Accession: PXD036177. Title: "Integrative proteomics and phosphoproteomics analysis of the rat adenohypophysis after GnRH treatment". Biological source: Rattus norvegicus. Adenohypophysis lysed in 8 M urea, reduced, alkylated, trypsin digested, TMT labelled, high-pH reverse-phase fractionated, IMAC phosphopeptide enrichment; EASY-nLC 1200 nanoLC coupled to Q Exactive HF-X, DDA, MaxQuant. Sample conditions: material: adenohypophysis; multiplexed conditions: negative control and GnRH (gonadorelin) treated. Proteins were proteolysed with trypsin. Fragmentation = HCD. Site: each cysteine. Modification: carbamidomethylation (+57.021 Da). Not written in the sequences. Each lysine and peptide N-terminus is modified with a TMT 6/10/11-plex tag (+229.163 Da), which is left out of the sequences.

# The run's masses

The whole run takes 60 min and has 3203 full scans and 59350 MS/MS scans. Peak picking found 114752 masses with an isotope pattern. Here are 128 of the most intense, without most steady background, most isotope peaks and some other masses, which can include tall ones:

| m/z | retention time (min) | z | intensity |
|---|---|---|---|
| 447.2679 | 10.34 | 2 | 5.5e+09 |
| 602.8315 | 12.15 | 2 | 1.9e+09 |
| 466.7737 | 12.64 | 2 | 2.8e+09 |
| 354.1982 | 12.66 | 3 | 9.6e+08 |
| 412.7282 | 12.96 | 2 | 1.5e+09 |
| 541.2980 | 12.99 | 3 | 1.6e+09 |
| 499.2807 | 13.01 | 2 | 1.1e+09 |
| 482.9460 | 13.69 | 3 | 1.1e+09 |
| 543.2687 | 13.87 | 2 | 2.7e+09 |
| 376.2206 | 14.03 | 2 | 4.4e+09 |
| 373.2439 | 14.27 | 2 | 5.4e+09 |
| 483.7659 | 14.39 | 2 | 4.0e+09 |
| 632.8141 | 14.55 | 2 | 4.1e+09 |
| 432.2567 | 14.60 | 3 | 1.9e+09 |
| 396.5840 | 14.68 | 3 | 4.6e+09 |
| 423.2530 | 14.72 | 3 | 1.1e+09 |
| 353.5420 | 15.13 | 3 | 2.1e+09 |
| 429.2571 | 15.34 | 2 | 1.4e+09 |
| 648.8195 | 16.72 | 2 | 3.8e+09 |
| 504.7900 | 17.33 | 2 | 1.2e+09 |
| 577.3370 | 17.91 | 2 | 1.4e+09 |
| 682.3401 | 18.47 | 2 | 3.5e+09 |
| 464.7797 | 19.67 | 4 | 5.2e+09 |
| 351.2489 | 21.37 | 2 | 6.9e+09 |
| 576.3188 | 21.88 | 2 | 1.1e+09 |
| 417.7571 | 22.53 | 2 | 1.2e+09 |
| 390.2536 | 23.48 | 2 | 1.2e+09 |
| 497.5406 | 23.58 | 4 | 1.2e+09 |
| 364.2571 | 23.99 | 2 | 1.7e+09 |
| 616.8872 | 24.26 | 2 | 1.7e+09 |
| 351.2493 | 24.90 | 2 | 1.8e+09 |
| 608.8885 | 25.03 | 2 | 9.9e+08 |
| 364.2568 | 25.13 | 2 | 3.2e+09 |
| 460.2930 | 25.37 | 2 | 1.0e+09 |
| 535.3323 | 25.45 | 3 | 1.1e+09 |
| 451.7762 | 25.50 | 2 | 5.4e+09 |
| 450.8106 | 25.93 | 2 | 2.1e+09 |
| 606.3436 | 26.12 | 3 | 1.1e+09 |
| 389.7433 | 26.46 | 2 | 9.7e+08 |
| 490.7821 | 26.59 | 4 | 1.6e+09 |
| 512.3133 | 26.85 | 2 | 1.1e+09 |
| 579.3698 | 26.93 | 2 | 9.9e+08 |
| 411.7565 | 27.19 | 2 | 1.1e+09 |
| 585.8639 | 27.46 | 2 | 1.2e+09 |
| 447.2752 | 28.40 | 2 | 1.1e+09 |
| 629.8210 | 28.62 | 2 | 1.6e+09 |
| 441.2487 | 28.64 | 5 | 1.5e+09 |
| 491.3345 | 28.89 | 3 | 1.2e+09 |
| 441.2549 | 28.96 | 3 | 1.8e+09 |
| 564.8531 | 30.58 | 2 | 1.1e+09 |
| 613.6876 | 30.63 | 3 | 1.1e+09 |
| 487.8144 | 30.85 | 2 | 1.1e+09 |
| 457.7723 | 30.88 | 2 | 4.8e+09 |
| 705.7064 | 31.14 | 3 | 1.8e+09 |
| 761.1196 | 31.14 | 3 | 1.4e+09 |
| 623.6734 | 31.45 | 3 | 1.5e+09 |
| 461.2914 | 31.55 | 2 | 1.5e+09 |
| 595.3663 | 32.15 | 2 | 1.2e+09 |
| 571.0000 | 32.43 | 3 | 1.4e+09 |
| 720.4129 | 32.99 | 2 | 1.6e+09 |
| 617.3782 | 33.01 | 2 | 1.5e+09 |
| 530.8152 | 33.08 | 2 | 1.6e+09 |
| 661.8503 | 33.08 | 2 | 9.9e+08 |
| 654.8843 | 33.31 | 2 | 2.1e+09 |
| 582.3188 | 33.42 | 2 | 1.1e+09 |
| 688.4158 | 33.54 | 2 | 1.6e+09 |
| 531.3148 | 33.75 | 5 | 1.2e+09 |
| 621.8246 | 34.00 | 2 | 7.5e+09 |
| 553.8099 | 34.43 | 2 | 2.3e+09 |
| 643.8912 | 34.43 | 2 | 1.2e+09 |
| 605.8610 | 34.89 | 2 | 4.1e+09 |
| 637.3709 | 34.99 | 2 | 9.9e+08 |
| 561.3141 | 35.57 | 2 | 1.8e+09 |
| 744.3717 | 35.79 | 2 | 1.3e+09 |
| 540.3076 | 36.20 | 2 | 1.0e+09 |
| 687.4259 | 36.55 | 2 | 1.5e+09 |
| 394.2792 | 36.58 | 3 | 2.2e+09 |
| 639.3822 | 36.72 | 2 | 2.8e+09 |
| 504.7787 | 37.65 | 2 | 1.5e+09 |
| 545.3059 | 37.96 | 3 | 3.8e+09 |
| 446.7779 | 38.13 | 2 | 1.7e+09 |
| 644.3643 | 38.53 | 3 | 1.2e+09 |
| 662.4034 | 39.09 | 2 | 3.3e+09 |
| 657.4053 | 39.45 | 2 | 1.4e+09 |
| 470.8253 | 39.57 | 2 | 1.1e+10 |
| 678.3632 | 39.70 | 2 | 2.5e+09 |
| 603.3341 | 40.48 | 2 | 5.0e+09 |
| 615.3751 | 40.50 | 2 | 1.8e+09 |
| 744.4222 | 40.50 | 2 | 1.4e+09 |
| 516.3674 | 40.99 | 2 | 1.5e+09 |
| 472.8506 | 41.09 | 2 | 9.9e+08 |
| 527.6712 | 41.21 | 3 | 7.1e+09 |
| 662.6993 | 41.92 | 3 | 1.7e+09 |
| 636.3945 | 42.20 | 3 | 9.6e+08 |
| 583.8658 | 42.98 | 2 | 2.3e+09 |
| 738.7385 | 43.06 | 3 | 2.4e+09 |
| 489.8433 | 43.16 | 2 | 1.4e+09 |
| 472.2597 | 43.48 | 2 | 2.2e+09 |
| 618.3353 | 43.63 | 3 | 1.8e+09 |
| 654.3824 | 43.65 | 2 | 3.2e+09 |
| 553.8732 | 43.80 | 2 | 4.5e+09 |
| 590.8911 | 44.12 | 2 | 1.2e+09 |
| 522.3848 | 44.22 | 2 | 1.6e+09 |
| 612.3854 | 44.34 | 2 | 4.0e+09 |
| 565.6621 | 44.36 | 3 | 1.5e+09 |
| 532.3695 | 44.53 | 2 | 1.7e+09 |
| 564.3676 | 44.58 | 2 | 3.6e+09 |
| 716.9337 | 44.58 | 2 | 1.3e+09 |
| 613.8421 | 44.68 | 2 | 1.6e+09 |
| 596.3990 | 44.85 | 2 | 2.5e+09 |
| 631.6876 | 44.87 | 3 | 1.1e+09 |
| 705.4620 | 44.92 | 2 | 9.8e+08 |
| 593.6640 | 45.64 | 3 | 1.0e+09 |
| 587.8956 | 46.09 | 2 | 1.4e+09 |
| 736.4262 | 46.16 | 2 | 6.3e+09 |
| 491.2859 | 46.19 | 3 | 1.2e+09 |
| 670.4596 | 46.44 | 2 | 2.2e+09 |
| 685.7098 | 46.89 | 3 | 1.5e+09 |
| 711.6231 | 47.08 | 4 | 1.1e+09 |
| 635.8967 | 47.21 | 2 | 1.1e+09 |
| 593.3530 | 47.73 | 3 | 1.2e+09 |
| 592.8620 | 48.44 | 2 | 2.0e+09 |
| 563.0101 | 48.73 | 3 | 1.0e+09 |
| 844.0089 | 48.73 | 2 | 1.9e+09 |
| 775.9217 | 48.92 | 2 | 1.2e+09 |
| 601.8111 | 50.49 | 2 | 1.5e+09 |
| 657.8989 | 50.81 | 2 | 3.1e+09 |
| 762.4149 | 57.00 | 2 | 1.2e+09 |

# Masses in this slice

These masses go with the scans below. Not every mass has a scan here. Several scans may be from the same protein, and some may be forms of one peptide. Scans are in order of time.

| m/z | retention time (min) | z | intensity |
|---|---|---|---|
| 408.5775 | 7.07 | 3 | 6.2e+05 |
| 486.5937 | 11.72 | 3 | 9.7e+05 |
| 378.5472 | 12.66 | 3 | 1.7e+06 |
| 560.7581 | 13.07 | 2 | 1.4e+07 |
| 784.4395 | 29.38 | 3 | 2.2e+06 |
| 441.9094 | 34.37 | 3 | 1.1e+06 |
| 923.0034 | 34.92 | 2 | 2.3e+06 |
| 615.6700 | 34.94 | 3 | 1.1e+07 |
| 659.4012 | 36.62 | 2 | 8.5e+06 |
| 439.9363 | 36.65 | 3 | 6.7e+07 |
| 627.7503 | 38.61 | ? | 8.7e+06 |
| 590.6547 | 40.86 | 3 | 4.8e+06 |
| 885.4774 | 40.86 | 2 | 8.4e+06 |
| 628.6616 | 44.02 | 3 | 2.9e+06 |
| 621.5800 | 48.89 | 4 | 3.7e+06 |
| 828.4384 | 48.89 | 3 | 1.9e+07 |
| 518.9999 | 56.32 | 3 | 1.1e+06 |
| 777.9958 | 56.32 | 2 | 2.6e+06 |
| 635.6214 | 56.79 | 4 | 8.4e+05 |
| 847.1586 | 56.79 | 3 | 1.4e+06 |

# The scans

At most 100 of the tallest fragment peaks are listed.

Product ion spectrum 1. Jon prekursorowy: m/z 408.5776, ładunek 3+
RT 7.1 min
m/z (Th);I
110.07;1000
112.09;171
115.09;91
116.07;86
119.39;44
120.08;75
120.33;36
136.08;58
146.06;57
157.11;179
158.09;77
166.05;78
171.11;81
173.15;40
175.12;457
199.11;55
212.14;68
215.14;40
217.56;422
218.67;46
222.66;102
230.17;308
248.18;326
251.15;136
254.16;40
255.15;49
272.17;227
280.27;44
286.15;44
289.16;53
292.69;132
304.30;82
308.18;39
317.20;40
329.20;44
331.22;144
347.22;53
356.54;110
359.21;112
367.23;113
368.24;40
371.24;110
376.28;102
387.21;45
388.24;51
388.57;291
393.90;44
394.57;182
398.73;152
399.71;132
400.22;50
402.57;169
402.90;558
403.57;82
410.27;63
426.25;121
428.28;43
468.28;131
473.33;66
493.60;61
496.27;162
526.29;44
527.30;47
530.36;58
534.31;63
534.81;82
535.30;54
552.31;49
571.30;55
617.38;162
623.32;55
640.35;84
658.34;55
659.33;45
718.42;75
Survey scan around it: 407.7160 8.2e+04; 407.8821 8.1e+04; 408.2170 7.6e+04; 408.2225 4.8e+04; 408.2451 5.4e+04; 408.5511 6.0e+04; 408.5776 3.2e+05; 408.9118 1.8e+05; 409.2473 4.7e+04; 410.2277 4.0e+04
Explained peaks: 175.12 y1+ +R, 272.17 y2+ +P, 640.35 y5+ +PDR, 331.22 b1+ +T, 428.28 b2+ +P, 292.69 b3++ +R, 398.73 b5++ +PD, 157.11 y1-H2O+, 158.09 y1-NH3+, 254.16 y2-H2O+, 255.15 y2-NH3+, 623.32 y5-NH3+, 402.57 precursor-H2O+++, 402.90 precursor-NH3+++, 112.09 immonium R-NH3, 230.17 whole tag
Top candidate: TPRPDRPR
ID confidence: confident
Source protein: Spectrin, beta, non-erythrocytic 4 (Sptbn4, A0A0G2K677)

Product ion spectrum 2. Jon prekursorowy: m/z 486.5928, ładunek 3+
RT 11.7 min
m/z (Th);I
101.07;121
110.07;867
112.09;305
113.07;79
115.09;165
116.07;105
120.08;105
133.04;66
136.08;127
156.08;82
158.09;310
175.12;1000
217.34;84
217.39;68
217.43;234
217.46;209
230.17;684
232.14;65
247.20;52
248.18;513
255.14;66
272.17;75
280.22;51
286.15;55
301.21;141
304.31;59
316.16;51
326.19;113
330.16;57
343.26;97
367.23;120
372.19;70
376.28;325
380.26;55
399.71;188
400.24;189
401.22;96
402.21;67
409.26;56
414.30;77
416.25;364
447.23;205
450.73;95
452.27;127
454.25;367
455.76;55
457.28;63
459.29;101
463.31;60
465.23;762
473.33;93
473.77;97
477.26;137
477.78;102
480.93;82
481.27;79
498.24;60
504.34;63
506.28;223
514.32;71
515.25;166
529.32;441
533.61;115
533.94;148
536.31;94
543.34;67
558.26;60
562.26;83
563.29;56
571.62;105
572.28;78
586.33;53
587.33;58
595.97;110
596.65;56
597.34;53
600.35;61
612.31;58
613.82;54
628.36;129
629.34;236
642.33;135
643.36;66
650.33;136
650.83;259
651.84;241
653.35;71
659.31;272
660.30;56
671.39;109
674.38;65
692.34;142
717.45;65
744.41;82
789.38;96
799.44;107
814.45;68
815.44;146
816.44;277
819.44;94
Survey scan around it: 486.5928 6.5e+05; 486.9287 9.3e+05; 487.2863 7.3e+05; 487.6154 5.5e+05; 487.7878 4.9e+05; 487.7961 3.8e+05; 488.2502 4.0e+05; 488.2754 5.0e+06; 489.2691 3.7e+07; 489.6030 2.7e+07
Explained peaks: 175.12 y1+ +R, 232.14 y2+ +G, 447.23 y4+ +NT, 562.26 y5+ +D, 659.31 y6+ +P, 330.16 y6++, 465.23 y9++ +GGR, 558.26 y11++ +AD, 343.26 b1+ +L, 414.30 b2+ +A, 529.32 b3+ +D, 586.33 b4+ +G, 643.36 b5+ +G, 400.24 b6++ +R, 506.28 b8++ +PD, 563.29 b9++ +N, 613.82 b10++ +T, 642.33 b11++ +G, 158.09 y1-NH3+, 316.16 y3-NH3+, 480.93 precursor-NH3+++, 112.09 immonium R-NH3, 230.17 whole tag
Top candidate: LADGGRPDNTGR
ID confidence: confident
Source protein: Alanine--tRNA ligase, cytoplasmic (Aars1, P50475)

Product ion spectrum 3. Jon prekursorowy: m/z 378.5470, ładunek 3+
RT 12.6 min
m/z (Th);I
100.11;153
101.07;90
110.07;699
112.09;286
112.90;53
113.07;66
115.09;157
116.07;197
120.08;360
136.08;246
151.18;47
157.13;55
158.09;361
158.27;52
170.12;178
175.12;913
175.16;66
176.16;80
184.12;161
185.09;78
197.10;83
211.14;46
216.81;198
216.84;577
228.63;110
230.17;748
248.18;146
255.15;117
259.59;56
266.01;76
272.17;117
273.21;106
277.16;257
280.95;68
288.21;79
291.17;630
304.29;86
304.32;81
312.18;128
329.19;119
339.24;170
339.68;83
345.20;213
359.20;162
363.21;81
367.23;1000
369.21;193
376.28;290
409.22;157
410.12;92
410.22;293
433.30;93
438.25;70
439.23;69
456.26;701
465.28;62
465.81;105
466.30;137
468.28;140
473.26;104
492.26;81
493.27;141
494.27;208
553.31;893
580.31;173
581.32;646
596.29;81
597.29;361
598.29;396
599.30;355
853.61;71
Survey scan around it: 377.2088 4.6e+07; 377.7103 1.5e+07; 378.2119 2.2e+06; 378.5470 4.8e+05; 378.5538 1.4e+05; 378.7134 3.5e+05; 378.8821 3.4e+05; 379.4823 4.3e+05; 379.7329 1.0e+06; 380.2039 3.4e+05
Explained peaks: 175.12 y1+ +R, 272.17 y2+ +P, 359.20 y3+ +S, 456.26 y4+ +P, 228.63 y4++, 553.31 y5+ +P, 277.16 y5++, 367.23 b1+ +H, 184.12 b1++, 466.30 b2+ +V, 581.32 b3+ +D, 291.17 b3++, 158.09 y1-NH3+, 255.15 y2-NH3+, 439.23 y4-NH3+, 339.24 a1+, 185.09 int. PS, 110.07 immonium H, 112.09 immonium R-NH3, 230.17 whole tag
Top candidate: HVDPPSPR
ID confidence: confident
Source protein: Spermatogenesis-associated protein 6 (Spata6, Q99MU5)

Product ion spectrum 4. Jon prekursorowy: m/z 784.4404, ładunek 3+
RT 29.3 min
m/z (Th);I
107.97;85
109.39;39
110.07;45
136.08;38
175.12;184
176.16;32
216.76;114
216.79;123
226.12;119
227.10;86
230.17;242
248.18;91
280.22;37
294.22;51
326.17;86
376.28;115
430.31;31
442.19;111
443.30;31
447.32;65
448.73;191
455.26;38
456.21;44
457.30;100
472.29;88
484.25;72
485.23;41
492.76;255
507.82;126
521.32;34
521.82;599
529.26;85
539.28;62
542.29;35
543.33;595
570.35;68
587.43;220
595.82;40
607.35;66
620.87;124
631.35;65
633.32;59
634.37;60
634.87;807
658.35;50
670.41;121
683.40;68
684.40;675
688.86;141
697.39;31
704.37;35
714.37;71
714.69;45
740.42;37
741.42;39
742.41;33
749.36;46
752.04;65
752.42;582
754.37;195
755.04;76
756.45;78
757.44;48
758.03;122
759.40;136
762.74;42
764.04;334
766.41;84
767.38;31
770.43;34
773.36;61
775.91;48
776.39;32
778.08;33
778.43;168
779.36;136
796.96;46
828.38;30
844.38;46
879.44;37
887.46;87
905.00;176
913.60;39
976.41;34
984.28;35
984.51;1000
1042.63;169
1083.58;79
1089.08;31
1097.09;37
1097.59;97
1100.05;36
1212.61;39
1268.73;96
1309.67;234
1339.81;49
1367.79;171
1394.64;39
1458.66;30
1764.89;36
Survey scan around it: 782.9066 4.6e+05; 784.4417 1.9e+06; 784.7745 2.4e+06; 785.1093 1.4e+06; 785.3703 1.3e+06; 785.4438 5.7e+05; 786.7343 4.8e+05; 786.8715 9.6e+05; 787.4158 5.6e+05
Explained peaks: 175.12 y1+ +R, 472.29 y4+ +PSL, 543.33 y5+ +A, 658.35 y6+ +D, 759.40 y7+ +T, 887.46 y8+ +Q, 984.51 y9+ +P, 492.76 y9++, 1083.58 y10+ +V, 542.29 y10++, 1212.61 y11+ +E, 1309.67 y12+ +P, 1764.89 y16+, 587.43 b1+ +K, 294.22 b1++, 913.60 b4+ +PTQ, 457.30 b4++, 1042.63 b5+ +E, 521.82 b5++, 570.35 b6++ +P, 1268.73 b7+ +E, 634.87 b7++, 1367.79 b8+ +V, 684.40 b8++, 796.96 b10++ +PQ, 905.00 b12++ +TD, 455.26 y4-NH3+, 484.25 y9-NH3++, 1339.81 a8+, 778.43 precursor-H2O+++, 226.12 int. PQ, 227.10 int. EP, 326.17 int. PEV, 442.19 int. PQTD, 456.21 int. PTQE, 230.17 whole tag
Top candidate: KPTQEPEVPQTDAPSLR
ID confidence: confident
Source protein: RalA-binding protein 1 (Ralbp1, Q62796)

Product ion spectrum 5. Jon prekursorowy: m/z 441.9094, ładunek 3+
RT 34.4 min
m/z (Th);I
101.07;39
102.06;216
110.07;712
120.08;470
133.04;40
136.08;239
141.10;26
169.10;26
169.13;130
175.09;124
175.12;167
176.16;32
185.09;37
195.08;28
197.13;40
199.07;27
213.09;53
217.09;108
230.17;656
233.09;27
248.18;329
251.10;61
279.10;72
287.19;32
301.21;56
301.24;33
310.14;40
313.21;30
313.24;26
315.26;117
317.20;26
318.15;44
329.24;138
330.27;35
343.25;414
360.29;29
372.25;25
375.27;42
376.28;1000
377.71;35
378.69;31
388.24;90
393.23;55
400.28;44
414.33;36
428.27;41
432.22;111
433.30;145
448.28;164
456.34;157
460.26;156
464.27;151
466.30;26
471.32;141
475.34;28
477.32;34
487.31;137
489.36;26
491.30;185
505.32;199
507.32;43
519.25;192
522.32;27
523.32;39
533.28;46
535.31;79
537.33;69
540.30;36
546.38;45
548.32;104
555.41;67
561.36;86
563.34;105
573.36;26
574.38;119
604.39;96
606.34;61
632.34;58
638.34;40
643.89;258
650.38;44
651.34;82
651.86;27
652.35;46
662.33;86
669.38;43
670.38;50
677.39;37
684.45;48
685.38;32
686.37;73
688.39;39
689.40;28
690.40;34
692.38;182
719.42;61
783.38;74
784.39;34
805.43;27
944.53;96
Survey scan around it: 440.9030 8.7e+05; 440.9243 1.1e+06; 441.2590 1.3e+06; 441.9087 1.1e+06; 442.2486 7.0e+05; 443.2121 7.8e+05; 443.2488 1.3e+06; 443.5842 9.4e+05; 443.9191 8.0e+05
Explained peaks: 175.12 y1+ +R, 432.22 y4+ +GAE, 519.25 y5+ +S, 632.34 y6+ +L, 317.20 b1+ +S, 464.27 b2+ +F, 563.34 b3+ +V, 692.38 b4+ +E, 102.06 immonium E, 120.08 immonium F, 230.17 whole tag
Top candidate: SFVELSGAER
ID confidence: fairly confident
Source protein: Nucleoporin 160 (Nup160, D3ZBL6)

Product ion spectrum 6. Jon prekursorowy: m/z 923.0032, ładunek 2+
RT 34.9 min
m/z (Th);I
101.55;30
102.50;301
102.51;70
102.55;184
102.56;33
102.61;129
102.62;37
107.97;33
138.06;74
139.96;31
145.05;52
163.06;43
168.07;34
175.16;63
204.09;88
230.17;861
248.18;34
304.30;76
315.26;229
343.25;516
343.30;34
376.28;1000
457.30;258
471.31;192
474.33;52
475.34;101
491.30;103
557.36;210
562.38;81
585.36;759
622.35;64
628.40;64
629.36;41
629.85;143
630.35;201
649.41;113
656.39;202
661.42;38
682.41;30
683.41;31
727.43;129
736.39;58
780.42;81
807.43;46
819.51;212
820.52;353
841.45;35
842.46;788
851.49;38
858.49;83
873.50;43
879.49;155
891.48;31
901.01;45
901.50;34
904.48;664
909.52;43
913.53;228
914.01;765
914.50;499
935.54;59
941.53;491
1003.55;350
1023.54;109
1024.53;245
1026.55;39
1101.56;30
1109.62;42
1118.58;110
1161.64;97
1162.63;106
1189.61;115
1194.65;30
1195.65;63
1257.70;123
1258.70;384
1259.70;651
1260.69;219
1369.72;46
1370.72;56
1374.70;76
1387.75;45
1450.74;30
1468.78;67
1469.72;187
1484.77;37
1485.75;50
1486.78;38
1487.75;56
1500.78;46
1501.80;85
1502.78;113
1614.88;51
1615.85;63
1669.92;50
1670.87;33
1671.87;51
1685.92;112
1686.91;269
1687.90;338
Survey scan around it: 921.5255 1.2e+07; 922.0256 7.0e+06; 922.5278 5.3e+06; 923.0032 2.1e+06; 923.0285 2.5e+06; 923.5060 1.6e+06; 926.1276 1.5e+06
Explained peaks: 376.28 y1+ +K, 491.30 y2+ +D, 622.35 y3+ +M, 736.39 y4+ +N, 807.43 y5+ +A, 904.48 y6+ +P, 1003.55 y7+ +V, 1118.58 y8+ +D, 1189.61 y9+ +A, 1374.70 y11+ +NA, 343.25 b1+ +L, 471.31 b2+ +Q, 585.36 b3+ +N, 656.39 b4+ +A, 727.43 b5+ +A, 842.46 b6+ +D, 941.53 b7+ +V, 1109.62 b9+ +PA, 1469.72 b12+ +NMD, 315.26 a1+, 557.36 a3+, 628.40 a4+, 913.53 a7+, 230.17 whole tag
Top candidate: LQNAADVPANMDK
ID confidence: confident
Source protein: Cytosolic purine 5'-nucleotidase (Nt5c2, D3ZMY7)
Looks chimeric with: LNQPPEDGISSVK, charge 2, m/z 921.52; its peaks: 457.30 b2+, 562.38 y3+, 649.41 y4+, 682.41 b4+, 819.51 y6+, 1257.70 y10+

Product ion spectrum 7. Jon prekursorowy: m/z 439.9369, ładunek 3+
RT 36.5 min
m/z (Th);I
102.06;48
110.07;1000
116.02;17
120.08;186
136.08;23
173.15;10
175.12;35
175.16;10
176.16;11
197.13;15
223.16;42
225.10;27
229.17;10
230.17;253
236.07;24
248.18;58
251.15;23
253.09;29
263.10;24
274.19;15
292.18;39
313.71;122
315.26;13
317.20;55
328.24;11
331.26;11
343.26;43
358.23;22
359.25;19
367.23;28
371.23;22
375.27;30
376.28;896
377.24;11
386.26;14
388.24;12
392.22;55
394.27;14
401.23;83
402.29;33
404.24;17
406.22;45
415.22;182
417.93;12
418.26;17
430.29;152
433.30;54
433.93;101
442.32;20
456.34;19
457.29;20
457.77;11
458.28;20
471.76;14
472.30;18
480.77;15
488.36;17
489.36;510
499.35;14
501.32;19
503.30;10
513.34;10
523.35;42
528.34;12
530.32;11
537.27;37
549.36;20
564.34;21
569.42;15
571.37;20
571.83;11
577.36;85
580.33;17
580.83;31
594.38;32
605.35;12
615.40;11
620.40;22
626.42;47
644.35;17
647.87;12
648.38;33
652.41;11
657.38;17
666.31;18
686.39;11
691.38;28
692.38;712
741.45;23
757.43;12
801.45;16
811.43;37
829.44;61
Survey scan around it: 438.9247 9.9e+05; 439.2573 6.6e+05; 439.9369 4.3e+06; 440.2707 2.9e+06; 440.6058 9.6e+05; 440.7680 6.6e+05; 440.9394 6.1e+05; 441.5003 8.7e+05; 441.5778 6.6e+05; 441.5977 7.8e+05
Explained peaks: 376.28 y1+ +K, 489.36 y2+ +I, 626.42 y3+ +H, 313.71 y3++, 741.45 y4+ +D, 371.23 y4++, 317.20 b1+ +S, 430.29 b2+ +I, 577.36 b3+ +F, 692.38 b4+ +D, 829.44 b5+ +H, 415.22 b5++, 471.76 b6++ +I, 359.25 y1-NH3+, 811.43 b5-H2O+, 406.22 b5-H2O++, 402.29 a2+, 549.36 a3+, 801.45 a5+, 433.93 precursor-H2O+++, 223.16 int. HI-CO, 225.10 int. DH-CO, 251.15 int. HI, 253.09 int. DH, 263.10 int. FD, 110.07 immonium H, 120.08 immonium F, 230.17 whole tag
Top candidate: SIFDHIK
ID confidence: confident
Source protein: Mitochondrial fission regulator 2 (Bclaf1, A0A0G2K1G0)

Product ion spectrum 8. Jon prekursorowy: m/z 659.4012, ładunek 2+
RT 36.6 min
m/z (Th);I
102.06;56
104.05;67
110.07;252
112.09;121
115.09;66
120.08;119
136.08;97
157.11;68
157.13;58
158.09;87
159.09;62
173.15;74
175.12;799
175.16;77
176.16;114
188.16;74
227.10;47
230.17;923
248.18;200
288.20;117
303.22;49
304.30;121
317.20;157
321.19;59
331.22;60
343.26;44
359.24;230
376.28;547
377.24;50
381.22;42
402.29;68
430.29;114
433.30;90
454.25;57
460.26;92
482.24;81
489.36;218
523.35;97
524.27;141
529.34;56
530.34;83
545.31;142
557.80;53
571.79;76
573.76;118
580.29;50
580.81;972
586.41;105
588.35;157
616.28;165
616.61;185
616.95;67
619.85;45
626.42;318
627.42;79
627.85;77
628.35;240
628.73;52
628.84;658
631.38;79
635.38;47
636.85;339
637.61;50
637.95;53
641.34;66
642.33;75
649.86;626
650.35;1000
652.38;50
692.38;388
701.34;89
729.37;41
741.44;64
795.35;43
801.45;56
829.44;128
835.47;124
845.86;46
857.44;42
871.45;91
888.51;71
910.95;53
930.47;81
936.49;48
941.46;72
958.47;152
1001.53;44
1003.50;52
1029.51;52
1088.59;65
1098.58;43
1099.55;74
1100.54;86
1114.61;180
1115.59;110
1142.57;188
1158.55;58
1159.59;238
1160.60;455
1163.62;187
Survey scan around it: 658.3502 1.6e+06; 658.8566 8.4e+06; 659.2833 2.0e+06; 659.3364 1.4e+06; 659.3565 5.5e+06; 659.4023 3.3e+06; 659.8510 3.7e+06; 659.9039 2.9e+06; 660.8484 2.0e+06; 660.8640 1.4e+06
The same neutral mass as scan 7, in a different charge state and at about the same time. The peaks in common include that scan's b1+, b2+, b4+, b5+, y1+, y2+, y3+ and y4+.
Explained peaks: 376.28 y1+ +K, 489.36 y2+ +I, 626.42 y3+ +H, 741.44 y4+ +D, 888.51 y5+ +F, 317.20 b1+ +S, 430.29 b2+ +I, 692.38 b4+ +FD, 829.44 b5+ +H, 402.29 a2+, 801.45 a5+, 110.07 immonium H, 120.08 immonium F, 230.17 whole tag
Top candidate: SIFDHIK
ID confidence: confident
Source protein: Mitochondrial fission regulator 2 (Bclaf1, A0A0G2K1G0)

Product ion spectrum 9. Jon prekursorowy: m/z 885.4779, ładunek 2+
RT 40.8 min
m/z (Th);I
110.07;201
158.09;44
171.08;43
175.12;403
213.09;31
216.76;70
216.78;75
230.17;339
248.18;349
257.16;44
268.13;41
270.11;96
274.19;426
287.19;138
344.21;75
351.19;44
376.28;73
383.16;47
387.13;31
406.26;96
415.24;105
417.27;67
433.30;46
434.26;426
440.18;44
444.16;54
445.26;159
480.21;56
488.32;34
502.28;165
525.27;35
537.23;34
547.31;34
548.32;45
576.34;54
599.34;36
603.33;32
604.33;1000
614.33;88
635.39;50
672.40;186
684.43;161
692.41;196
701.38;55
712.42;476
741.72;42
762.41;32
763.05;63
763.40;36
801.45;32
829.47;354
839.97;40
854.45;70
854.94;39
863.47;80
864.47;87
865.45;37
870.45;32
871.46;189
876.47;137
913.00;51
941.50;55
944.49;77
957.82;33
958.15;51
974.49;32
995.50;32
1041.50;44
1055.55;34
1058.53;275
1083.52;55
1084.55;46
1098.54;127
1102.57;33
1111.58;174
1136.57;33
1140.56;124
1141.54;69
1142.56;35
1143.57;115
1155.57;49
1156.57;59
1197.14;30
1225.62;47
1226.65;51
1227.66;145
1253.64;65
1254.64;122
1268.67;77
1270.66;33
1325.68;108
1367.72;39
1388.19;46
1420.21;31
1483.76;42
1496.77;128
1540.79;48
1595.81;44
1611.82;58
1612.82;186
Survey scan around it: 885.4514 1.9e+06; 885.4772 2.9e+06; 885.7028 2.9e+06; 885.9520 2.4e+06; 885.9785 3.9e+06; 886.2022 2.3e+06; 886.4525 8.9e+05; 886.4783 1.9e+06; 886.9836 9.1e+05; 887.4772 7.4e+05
Explained peaks: 175.12 y1+ +R, 274.19 y2+ +V, 672.40 y6+, 801.45 y7+ +E, 1058.53 y9+ +PC, 1268.67 y11+ +PL, 1325.68 y12+ +G, 1483.76 y14+ +GT, 287.19 b1+ +G, 344.21 b2+ +G, 445.26 b3+ +T, 502.28 b4+ +G, 599.34 b5+ +P, 712.42 b6+ +L, 1098.54 b9+ +PCE, 1155.57 b10+ +G, 1254.64 b11+ +V, 1367.72 b12+ +L, 1496.77 b13+ +E, 158.09 y1-NH3+, 257.16 y2-NH3+, 1041.50 y9-NH3+, 417.27 a3+, 684.43 a6+, 1226.65 a11+, 876.47 precursor-H2O++, 387.13 int. PCE, 444.16 int. PCEG, 230.17 whole tag, 1156.57 b10+ 13C
Top candidate: GGTGPLPCEGVLEVR
ID confidence: confident
Source protein: RalA-binding protein 1 (Ralbp1, Q62796)

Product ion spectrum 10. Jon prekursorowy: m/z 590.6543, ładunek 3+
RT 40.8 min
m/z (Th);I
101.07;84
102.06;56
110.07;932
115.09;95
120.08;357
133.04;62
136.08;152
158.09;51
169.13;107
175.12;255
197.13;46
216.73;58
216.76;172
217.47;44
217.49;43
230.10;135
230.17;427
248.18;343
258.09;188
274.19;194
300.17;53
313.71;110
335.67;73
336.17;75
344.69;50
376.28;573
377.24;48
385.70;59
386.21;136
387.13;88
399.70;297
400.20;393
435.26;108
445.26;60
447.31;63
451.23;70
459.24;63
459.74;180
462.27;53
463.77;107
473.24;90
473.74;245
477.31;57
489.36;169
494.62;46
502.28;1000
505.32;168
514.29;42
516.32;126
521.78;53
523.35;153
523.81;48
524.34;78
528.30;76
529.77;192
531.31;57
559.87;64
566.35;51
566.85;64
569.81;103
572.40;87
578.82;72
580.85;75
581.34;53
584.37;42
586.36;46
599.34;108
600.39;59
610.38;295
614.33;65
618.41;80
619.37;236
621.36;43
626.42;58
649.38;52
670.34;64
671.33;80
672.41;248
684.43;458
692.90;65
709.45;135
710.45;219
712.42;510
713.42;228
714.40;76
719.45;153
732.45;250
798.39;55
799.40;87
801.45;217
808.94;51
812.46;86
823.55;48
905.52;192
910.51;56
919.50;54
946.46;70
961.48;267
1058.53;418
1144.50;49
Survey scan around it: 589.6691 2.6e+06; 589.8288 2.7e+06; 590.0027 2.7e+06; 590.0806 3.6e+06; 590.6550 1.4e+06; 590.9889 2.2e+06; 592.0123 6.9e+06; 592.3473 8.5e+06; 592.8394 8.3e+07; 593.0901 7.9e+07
The same neutral mass as scan 9, at another charge and at about the same time. Shared peaks include that scan's b4+, b5+, b6+, y1+, y2+, y6+, y7+ and y9+.
Explained peaks: 175.12 y1+ +R, 274.19 y2+ +V, 516.32 y4+ +LE, 672.41 y6+ +GV, 801.45 y7+ +E, 961.48 y8+ +C, 1058.53 y9+ +P, 529.77 y9++, 445.26 b3+ +GGT, 502.28 b4+ +G, 599.34 b5+ +P, 712.42 b6+ +L, 158.09 y1-NH3+, 386.21 y3-NH3+, 684.43 a6+, 387.13 int. PCE, 102.06 immonium E, 133.04 immonium C(cam), 230.17 whole tag
Top candidate: GGTGPLPCEGVLEVR
ID confidence: confident
Source protein: RalA-binding protein 1 (Ralbp1, Q62796)
Looks chimeric with: THSDQFLVSFK, charge 3, m/z 589.67; its peaks: 376.28 y1+, 523.35 y2+, 610.38 y3+, 670.34 b4+, 709.45 y4+, 798.39 b5+

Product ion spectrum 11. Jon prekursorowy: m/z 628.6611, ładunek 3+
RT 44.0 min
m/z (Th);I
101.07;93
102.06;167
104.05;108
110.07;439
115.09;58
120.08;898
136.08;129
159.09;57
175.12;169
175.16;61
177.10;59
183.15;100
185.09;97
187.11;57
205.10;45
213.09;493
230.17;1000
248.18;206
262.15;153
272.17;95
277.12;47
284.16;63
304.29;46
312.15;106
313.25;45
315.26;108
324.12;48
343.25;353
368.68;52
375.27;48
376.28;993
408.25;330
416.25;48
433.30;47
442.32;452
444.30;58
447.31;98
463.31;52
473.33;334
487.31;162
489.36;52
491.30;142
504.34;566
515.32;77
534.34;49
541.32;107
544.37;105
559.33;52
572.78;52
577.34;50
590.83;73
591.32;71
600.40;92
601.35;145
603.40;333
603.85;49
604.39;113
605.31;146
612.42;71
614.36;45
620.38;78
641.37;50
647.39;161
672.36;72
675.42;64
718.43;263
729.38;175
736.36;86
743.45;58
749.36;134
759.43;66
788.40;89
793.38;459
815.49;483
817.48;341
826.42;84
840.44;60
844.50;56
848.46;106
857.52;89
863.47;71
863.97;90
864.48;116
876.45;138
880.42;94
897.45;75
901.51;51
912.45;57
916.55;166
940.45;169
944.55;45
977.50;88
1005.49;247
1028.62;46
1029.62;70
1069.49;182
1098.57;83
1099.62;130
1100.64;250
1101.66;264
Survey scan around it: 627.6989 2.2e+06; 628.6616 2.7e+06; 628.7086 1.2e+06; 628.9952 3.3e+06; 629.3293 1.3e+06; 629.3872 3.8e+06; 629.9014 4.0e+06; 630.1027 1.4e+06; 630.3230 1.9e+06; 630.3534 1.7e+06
Explained peaks: 376.28 y1+ +K, 504.34 y2+ +Q, 603.40 y3+ +V, 718.43 y4+ +D, 815.49 y5+ +P, 408.25 y5++, 605.31 b3+ +M[Oxidation]ID, 736.36 b4+ +M, 793.38 b5+ +G, 940.45 b6+ +F, 1069.49 b7+ +E, 487.31 y2-NH3+, 541.32 b3-CH4SO+, 672.36 b4-CH4SO+, 729.38 b5-CH4SO+, 876.45 b6-CH4SO+, 1005.49 b7-CH4SO+, 912.45 a6+, 312.15 int. PDV, 101.07 immonium Q, 102.06 immonium E, 104.05 immonium M, 120.08 immonium F, 230.17 whole tag
Top candidate: M[Oxidation]IDMGFEPDVQK
ID confidence: fairly confident
Source protein: Probable ATP-dependent RNA helicase DDX23 (Ddx23, A6KC96)

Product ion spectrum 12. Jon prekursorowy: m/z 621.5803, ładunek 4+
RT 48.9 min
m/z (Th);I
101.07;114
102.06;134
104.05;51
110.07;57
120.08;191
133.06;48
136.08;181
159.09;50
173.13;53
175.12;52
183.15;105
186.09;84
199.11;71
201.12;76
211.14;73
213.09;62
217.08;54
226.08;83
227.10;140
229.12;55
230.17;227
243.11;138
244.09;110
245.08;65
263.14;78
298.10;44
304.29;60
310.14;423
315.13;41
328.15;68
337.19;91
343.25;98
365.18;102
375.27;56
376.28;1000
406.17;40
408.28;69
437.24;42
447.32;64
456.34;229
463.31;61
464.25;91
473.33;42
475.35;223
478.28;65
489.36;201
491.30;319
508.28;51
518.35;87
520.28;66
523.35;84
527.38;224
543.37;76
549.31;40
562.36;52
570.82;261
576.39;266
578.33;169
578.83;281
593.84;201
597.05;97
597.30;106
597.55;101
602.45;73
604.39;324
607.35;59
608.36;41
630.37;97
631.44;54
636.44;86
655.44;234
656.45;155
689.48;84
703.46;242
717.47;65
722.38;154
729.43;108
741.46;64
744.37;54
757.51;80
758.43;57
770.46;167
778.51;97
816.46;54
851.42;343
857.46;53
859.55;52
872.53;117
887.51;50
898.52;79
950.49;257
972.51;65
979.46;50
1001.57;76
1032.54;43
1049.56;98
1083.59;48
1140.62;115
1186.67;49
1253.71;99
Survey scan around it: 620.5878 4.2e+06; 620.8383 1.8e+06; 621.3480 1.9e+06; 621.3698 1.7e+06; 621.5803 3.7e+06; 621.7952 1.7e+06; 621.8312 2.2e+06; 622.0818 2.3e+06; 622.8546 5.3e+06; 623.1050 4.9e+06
Explained peaks: 376.28 y1+ +K, 491.30 y2+ +D, 604.39 y3+ +L, 703.46 y4+ +V, 859.55 y6+ +GV, 508.28 b2+ +MF, 607.35 b3+ +V, 722.38 b4+ +D, 851.42 b5+ +E, 950.49 b6+ +V, 1049.56 b7+ +V, 1001.57 y7-H2O+, 315.13 int. GQE, 101.07 immonium Q, 102.06 immonium E, 104.05 immonium M, 120.08 immonium F, 230.17 whole tag
Top candidate: MFVDEVVTGQECGVVLDK
ID confidence: confident
Source protein: Alanine--tRNA ligase, cytoplasmic (Aars1, P50475)

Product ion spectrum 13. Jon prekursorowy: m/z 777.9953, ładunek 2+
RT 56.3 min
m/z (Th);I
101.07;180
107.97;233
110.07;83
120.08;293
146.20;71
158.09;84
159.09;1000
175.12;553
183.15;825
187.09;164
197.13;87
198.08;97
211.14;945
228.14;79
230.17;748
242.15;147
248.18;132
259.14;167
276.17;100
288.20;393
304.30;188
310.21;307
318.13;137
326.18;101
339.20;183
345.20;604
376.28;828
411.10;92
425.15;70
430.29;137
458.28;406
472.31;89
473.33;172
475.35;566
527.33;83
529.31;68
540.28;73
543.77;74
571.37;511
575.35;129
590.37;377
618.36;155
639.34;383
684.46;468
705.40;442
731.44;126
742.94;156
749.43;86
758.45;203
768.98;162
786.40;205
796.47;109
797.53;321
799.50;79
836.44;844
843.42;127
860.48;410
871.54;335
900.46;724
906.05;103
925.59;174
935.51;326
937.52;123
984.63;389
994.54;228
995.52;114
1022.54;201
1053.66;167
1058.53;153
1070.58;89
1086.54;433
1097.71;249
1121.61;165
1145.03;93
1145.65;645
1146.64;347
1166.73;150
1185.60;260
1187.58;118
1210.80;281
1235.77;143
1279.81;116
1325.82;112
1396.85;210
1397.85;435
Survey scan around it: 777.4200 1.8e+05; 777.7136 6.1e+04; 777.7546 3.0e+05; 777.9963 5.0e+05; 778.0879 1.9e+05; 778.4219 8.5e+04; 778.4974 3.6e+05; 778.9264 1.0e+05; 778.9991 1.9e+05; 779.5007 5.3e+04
Explained peaks: 175.12 y1+ +R, 276.17 y2+ +T, 758.45 y6+, 871.54 y7+ +L, 984.63 y8+ +I, 1097.71 y9+ +L, 1210.80 y10+ +L, 345.20 b1+ +D, 458.28 b2+ +L, 571.37 b3+ +L, 684.46 b4+ +I, 797.53 b5+ +L, 925.59 b6+ +Q, 1053.66 b7+ +Q, 1166.73 b8+ +L, 1279.81 b9+ +L, 158.09 y1-NH3+, 259.14 y2-NH3+, 430.29 a2+, 768.98 precursor-H2O++, 101.07 immonium Q, 230.17 whole tag
Top candidate: DLLILQQLLTR
ID confidence: confident
Source protein: Nucleoporin 160 (Nup160, D3ZBL6)
Looks chimeric with: M[Oxidation]YVFGGWVPLVMDDVK, charge 3, m/z 777.42; its peaks: 376.28 y1+, 475.35 y2+, 590.37 y3+, 639.34 b3+, 705.40 y4+, 836.44 y5+, 843.42 b5+, 935.51 y6+, 1145.65 y8+, 1185.60 b8+

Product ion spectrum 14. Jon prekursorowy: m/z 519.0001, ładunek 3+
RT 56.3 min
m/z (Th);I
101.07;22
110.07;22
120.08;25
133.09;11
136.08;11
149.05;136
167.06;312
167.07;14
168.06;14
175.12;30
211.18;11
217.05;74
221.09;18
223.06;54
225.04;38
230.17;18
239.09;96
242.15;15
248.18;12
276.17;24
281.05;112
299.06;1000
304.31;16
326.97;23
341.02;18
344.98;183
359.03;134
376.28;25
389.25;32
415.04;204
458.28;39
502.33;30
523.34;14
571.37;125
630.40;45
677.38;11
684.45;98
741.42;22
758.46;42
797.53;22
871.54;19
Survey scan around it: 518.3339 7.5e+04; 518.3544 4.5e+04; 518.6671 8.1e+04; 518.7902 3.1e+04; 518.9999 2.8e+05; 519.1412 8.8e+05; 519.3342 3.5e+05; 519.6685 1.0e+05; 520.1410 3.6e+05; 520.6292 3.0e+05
Same neutral mass as scan 13, at another charge and at about the same time. Recurring here: scan 13's b2+, b3+, b4+, b5+, y1+, y2+, y6+ and y7+.
Explained peaks: 175.12 y1+ +R, 276.17 y2+ +T, 389.25 y3+ +L, 502.33 y4+ +L, 630.40 y5+ +Q, 758.46 y6+ +Q, 871.54 y7+ +L, 458.28 b2+ +DL, 571.37 b3+ +L, 684.45 b4+ +I, 797.53 b5+ +L, 741.42 y6-NH3+, 101.07 immonium Q, 230.17 whole tag
Top candidate: DLLILQQLLTR
ID confidence: confident
Source protein: Nucleoporin 160 (Nup160, D3ZBL6)

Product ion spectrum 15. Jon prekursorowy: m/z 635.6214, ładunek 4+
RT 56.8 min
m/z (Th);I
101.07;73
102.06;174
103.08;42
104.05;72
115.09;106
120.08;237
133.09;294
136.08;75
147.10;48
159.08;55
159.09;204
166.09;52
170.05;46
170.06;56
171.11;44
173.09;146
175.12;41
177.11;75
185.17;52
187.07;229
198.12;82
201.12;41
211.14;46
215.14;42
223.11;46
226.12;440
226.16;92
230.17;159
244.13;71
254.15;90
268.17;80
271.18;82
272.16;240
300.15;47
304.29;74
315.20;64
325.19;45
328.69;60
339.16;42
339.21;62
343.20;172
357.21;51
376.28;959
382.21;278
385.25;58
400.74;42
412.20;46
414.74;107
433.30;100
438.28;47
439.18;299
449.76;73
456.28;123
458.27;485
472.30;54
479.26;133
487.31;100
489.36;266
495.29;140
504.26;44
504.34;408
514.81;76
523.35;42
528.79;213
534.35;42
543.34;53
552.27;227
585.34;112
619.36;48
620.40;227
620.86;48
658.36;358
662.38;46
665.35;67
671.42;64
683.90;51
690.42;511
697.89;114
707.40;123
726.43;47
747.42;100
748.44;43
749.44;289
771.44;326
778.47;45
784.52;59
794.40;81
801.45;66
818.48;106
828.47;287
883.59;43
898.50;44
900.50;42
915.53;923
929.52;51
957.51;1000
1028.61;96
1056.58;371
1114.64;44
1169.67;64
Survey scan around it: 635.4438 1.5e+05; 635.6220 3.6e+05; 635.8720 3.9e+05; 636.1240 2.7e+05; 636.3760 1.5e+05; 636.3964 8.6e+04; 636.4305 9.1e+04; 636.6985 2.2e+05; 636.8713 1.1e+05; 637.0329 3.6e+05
Explained peaks: 376.28 y1+ +K, 504.34 y2+ +Q, 690.42 y3+ +W, 818.48 y4+ +Q, 915.53 y5+ +P, 458.27 y5++, 1028.61 y6+ +I, 514.81 y6++, 472.30 b2+ +EI, 543.34 b3+ +A, 658.36 b4+ +D, 771.44 b5+ +L, 828.47 b6+ +G, 957.51 b7+ +E, 1056.58 b8+ +V, 1169.67 b9+ +L, 487.31 y2-NH3+, 801.45 y4-NH3+, 898.50 y5-NH3+, 449.76 y5-NH3++, 929.52 a7+, 159.08 int. AD-CO, 171.11 int. LG, 173.09 int. AT, 187.07 int. AD, 198.12 int. PQ-CO, 211.14 int. IP, 226.12 int. PQ, 244.13 int. ATA, 254.15 int. TAV-H2O, 272.16 int. TAV, 300.15 int. IAD, 339.21 int. IPQ, 343.20 int. ATAV, 357.21 int. LATA, 385.25 int. VLAT, 412.20 int. PQW, 101.07 immonium Q, 102.06 immonium E, 159.09 immonium W, 230.17 whole tag
Top candidate: EIADLGEVLATAVIPQWQK
ID confidence: confident
Source protein: Alanine--tRNA ligase, cytoplasmic (Aars1, P50475)

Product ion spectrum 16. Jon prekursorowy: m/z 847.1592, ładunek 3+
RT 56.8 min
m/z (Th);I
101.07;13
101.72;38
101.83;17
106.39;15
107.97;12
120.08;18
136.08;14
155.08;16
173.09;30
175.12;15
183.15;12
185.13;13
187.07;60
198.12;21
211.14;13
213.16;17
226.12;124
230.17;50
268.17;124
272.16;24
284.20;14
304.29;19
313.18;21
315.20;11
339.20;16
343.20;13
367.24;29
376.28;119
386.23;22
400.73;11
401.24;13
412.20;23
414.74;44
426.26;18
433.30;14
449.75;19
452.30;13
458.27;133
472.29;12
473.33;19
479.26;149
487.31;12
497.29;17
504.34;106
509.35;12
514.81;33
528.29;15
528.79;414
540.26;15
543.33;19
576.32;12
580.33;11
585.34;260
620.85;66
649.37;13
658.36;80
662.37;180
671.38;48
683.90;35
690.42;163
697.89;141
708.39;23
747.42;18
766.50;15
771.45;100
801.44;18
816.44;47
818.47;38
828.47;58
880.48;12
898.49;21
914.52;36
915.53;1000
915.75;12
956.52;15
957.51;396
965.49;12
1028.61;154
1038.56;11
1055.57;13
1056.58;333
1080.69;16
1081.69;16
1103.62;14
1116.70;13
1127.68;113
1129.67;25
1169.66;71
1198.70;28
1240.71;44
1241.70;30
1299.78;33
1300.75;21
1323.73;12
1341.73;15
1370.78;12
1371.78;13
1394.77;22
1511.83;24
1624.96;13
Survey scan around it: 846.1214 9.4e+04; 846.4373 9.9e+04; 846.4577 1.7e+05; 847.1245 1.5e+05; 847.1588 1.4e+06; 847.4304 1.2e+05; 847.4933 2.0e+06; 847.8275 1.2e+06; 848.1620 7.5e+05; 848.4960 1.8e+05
Same neutral mass as scan 15, at another charge and at about the same time. Shared peaks include that scan's y1+, y2+, y3+, y4+, y5+, y5++, y6+ and y6++.
Explained peaks: 376.28 y1+ +K, 504.34 y2+ +Q, 690.42 y3+ +W, 818.47 y4+ +Q, 915.53 y5+ +P, 458.27 y5++, 1028.61 y6+ +I, 514.81 y6++, 1127.68 y7+ +V, 1299.78 y9+ +TA, 472.29 b2+ +EI, 543.33 b3+ +A, 658.36 b4+ +D, 771.45 b5+ +L, 828.47 b6+ +G, 957.51 b7+ +E, 1056.58 b8+ +V, 1169.66 b9+ +L, 1240.71 b10+ +A, 1341.73 b11+ +T, 487.31 y2-NH3+, 801.44 y4-NH3+, 898.49 y5-NH3+, 449.75 y5-NH3++, 1038.56 b8-H2O+, 1323.73 b11-H2O+, 1394.77 b12-H2O+, 155.08 int. AT-H2O, 173.09 int. AT, 183.15 int. IP-CO, 185.13 int. IA, 187.07 int. AD, 198.12 int. PQ-CO, 211.14 int. IP, 213.16 int. VL, 226.12 int. PQ, 272.16 int. TAV, 284.20 int. VLA, 339.20 int. IPQ, 343.20 int. ATAV, 412.20 int. PQW, 540.26 int. PQWQ, 101.07 immonium Q, 230.17 whole tag
Top candidate: EIADLGEVLATAVIPQWQK
ID confidence: confident
Source protein: Alanine--tRNA ligase, cytoplasmic (Aars1, P50475)

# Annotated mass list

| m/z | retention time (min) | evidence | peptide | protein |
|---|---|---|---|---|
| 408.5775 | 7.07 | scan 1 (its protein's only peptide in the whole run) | TPRPDRPR | Sptbn4 (rests on one peptide) |
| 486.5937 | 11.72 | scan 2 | LADGGRPDNTGR | Aars1 |
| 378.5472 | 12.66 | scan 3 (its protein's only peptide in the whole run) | HVDPPSPR | Spata6 (rests on one peptide) |
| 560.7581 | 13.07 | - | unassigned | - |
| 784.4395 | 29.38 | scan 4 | KPTQEPEVPQTDAPSLR | Ralbp1 |
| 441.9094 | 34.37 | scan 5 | SFVELSGAER | Nup160 |
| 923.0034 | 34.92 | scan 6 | LQNAADVPANMDK | Nt5c2 |
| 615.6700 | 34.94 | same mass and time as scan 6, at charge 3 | LQNAADVPANMDK | Nt5c2 |
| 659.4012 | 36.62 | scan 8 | SIFDHIK | Bclaf1 |
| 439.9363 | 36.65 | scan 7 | SIFDHIK | Bclaf1 |
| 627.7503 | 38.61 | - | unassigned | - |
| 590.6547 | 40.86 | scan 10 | GGTGPLPCEGVLEVR | Ralbp1 |
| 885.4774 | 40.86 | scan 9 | GGTGPLPCEGVLEVR | Ralbp1 |
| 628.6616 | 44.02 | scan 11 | M[Oxidation]IDMGFEPDVQK | Ddx23 |
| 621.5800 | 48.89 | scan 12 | MFVDEVVTGQECGVVLDK | Aars1 |
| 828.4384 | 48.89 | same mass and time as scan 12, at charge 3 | MFVDEVVTGQECGVVLDK | Aars1 |
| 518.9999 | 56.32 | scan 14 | DLLILQQLLTR | Nup160 |
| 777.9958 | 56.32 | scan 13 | DLLILQQLLTR | Nup160 |
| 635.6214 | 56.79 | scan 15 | EIADLGEVLATAVIPQWQK | Aars1 |
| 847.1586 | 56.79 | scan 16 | EIADLGEVLATAVIPQWQK | Aars1 |

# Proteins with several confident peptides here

- Scans 2, 12, 15 and 16: 3 peptides of Alanine--tRNA ligase, cytoplasmic (Aars1, P50475). These scans cover residues 309-320, 514-531 and 794-812 of its 968 residues.
- Scans 4, 9 and 10: 2 peptides of RalA-binding protein 1 (Ralbp1, Q62796). These scans cover residues 171-187 and 614-628 of its 647 residues.
- Scans 5, 13 and 14: 2 peptides of Nucleoporin 160 (Nup160, D3ZBL6). These scans cover residues 10-19 and 703-713 of its 1406 residues.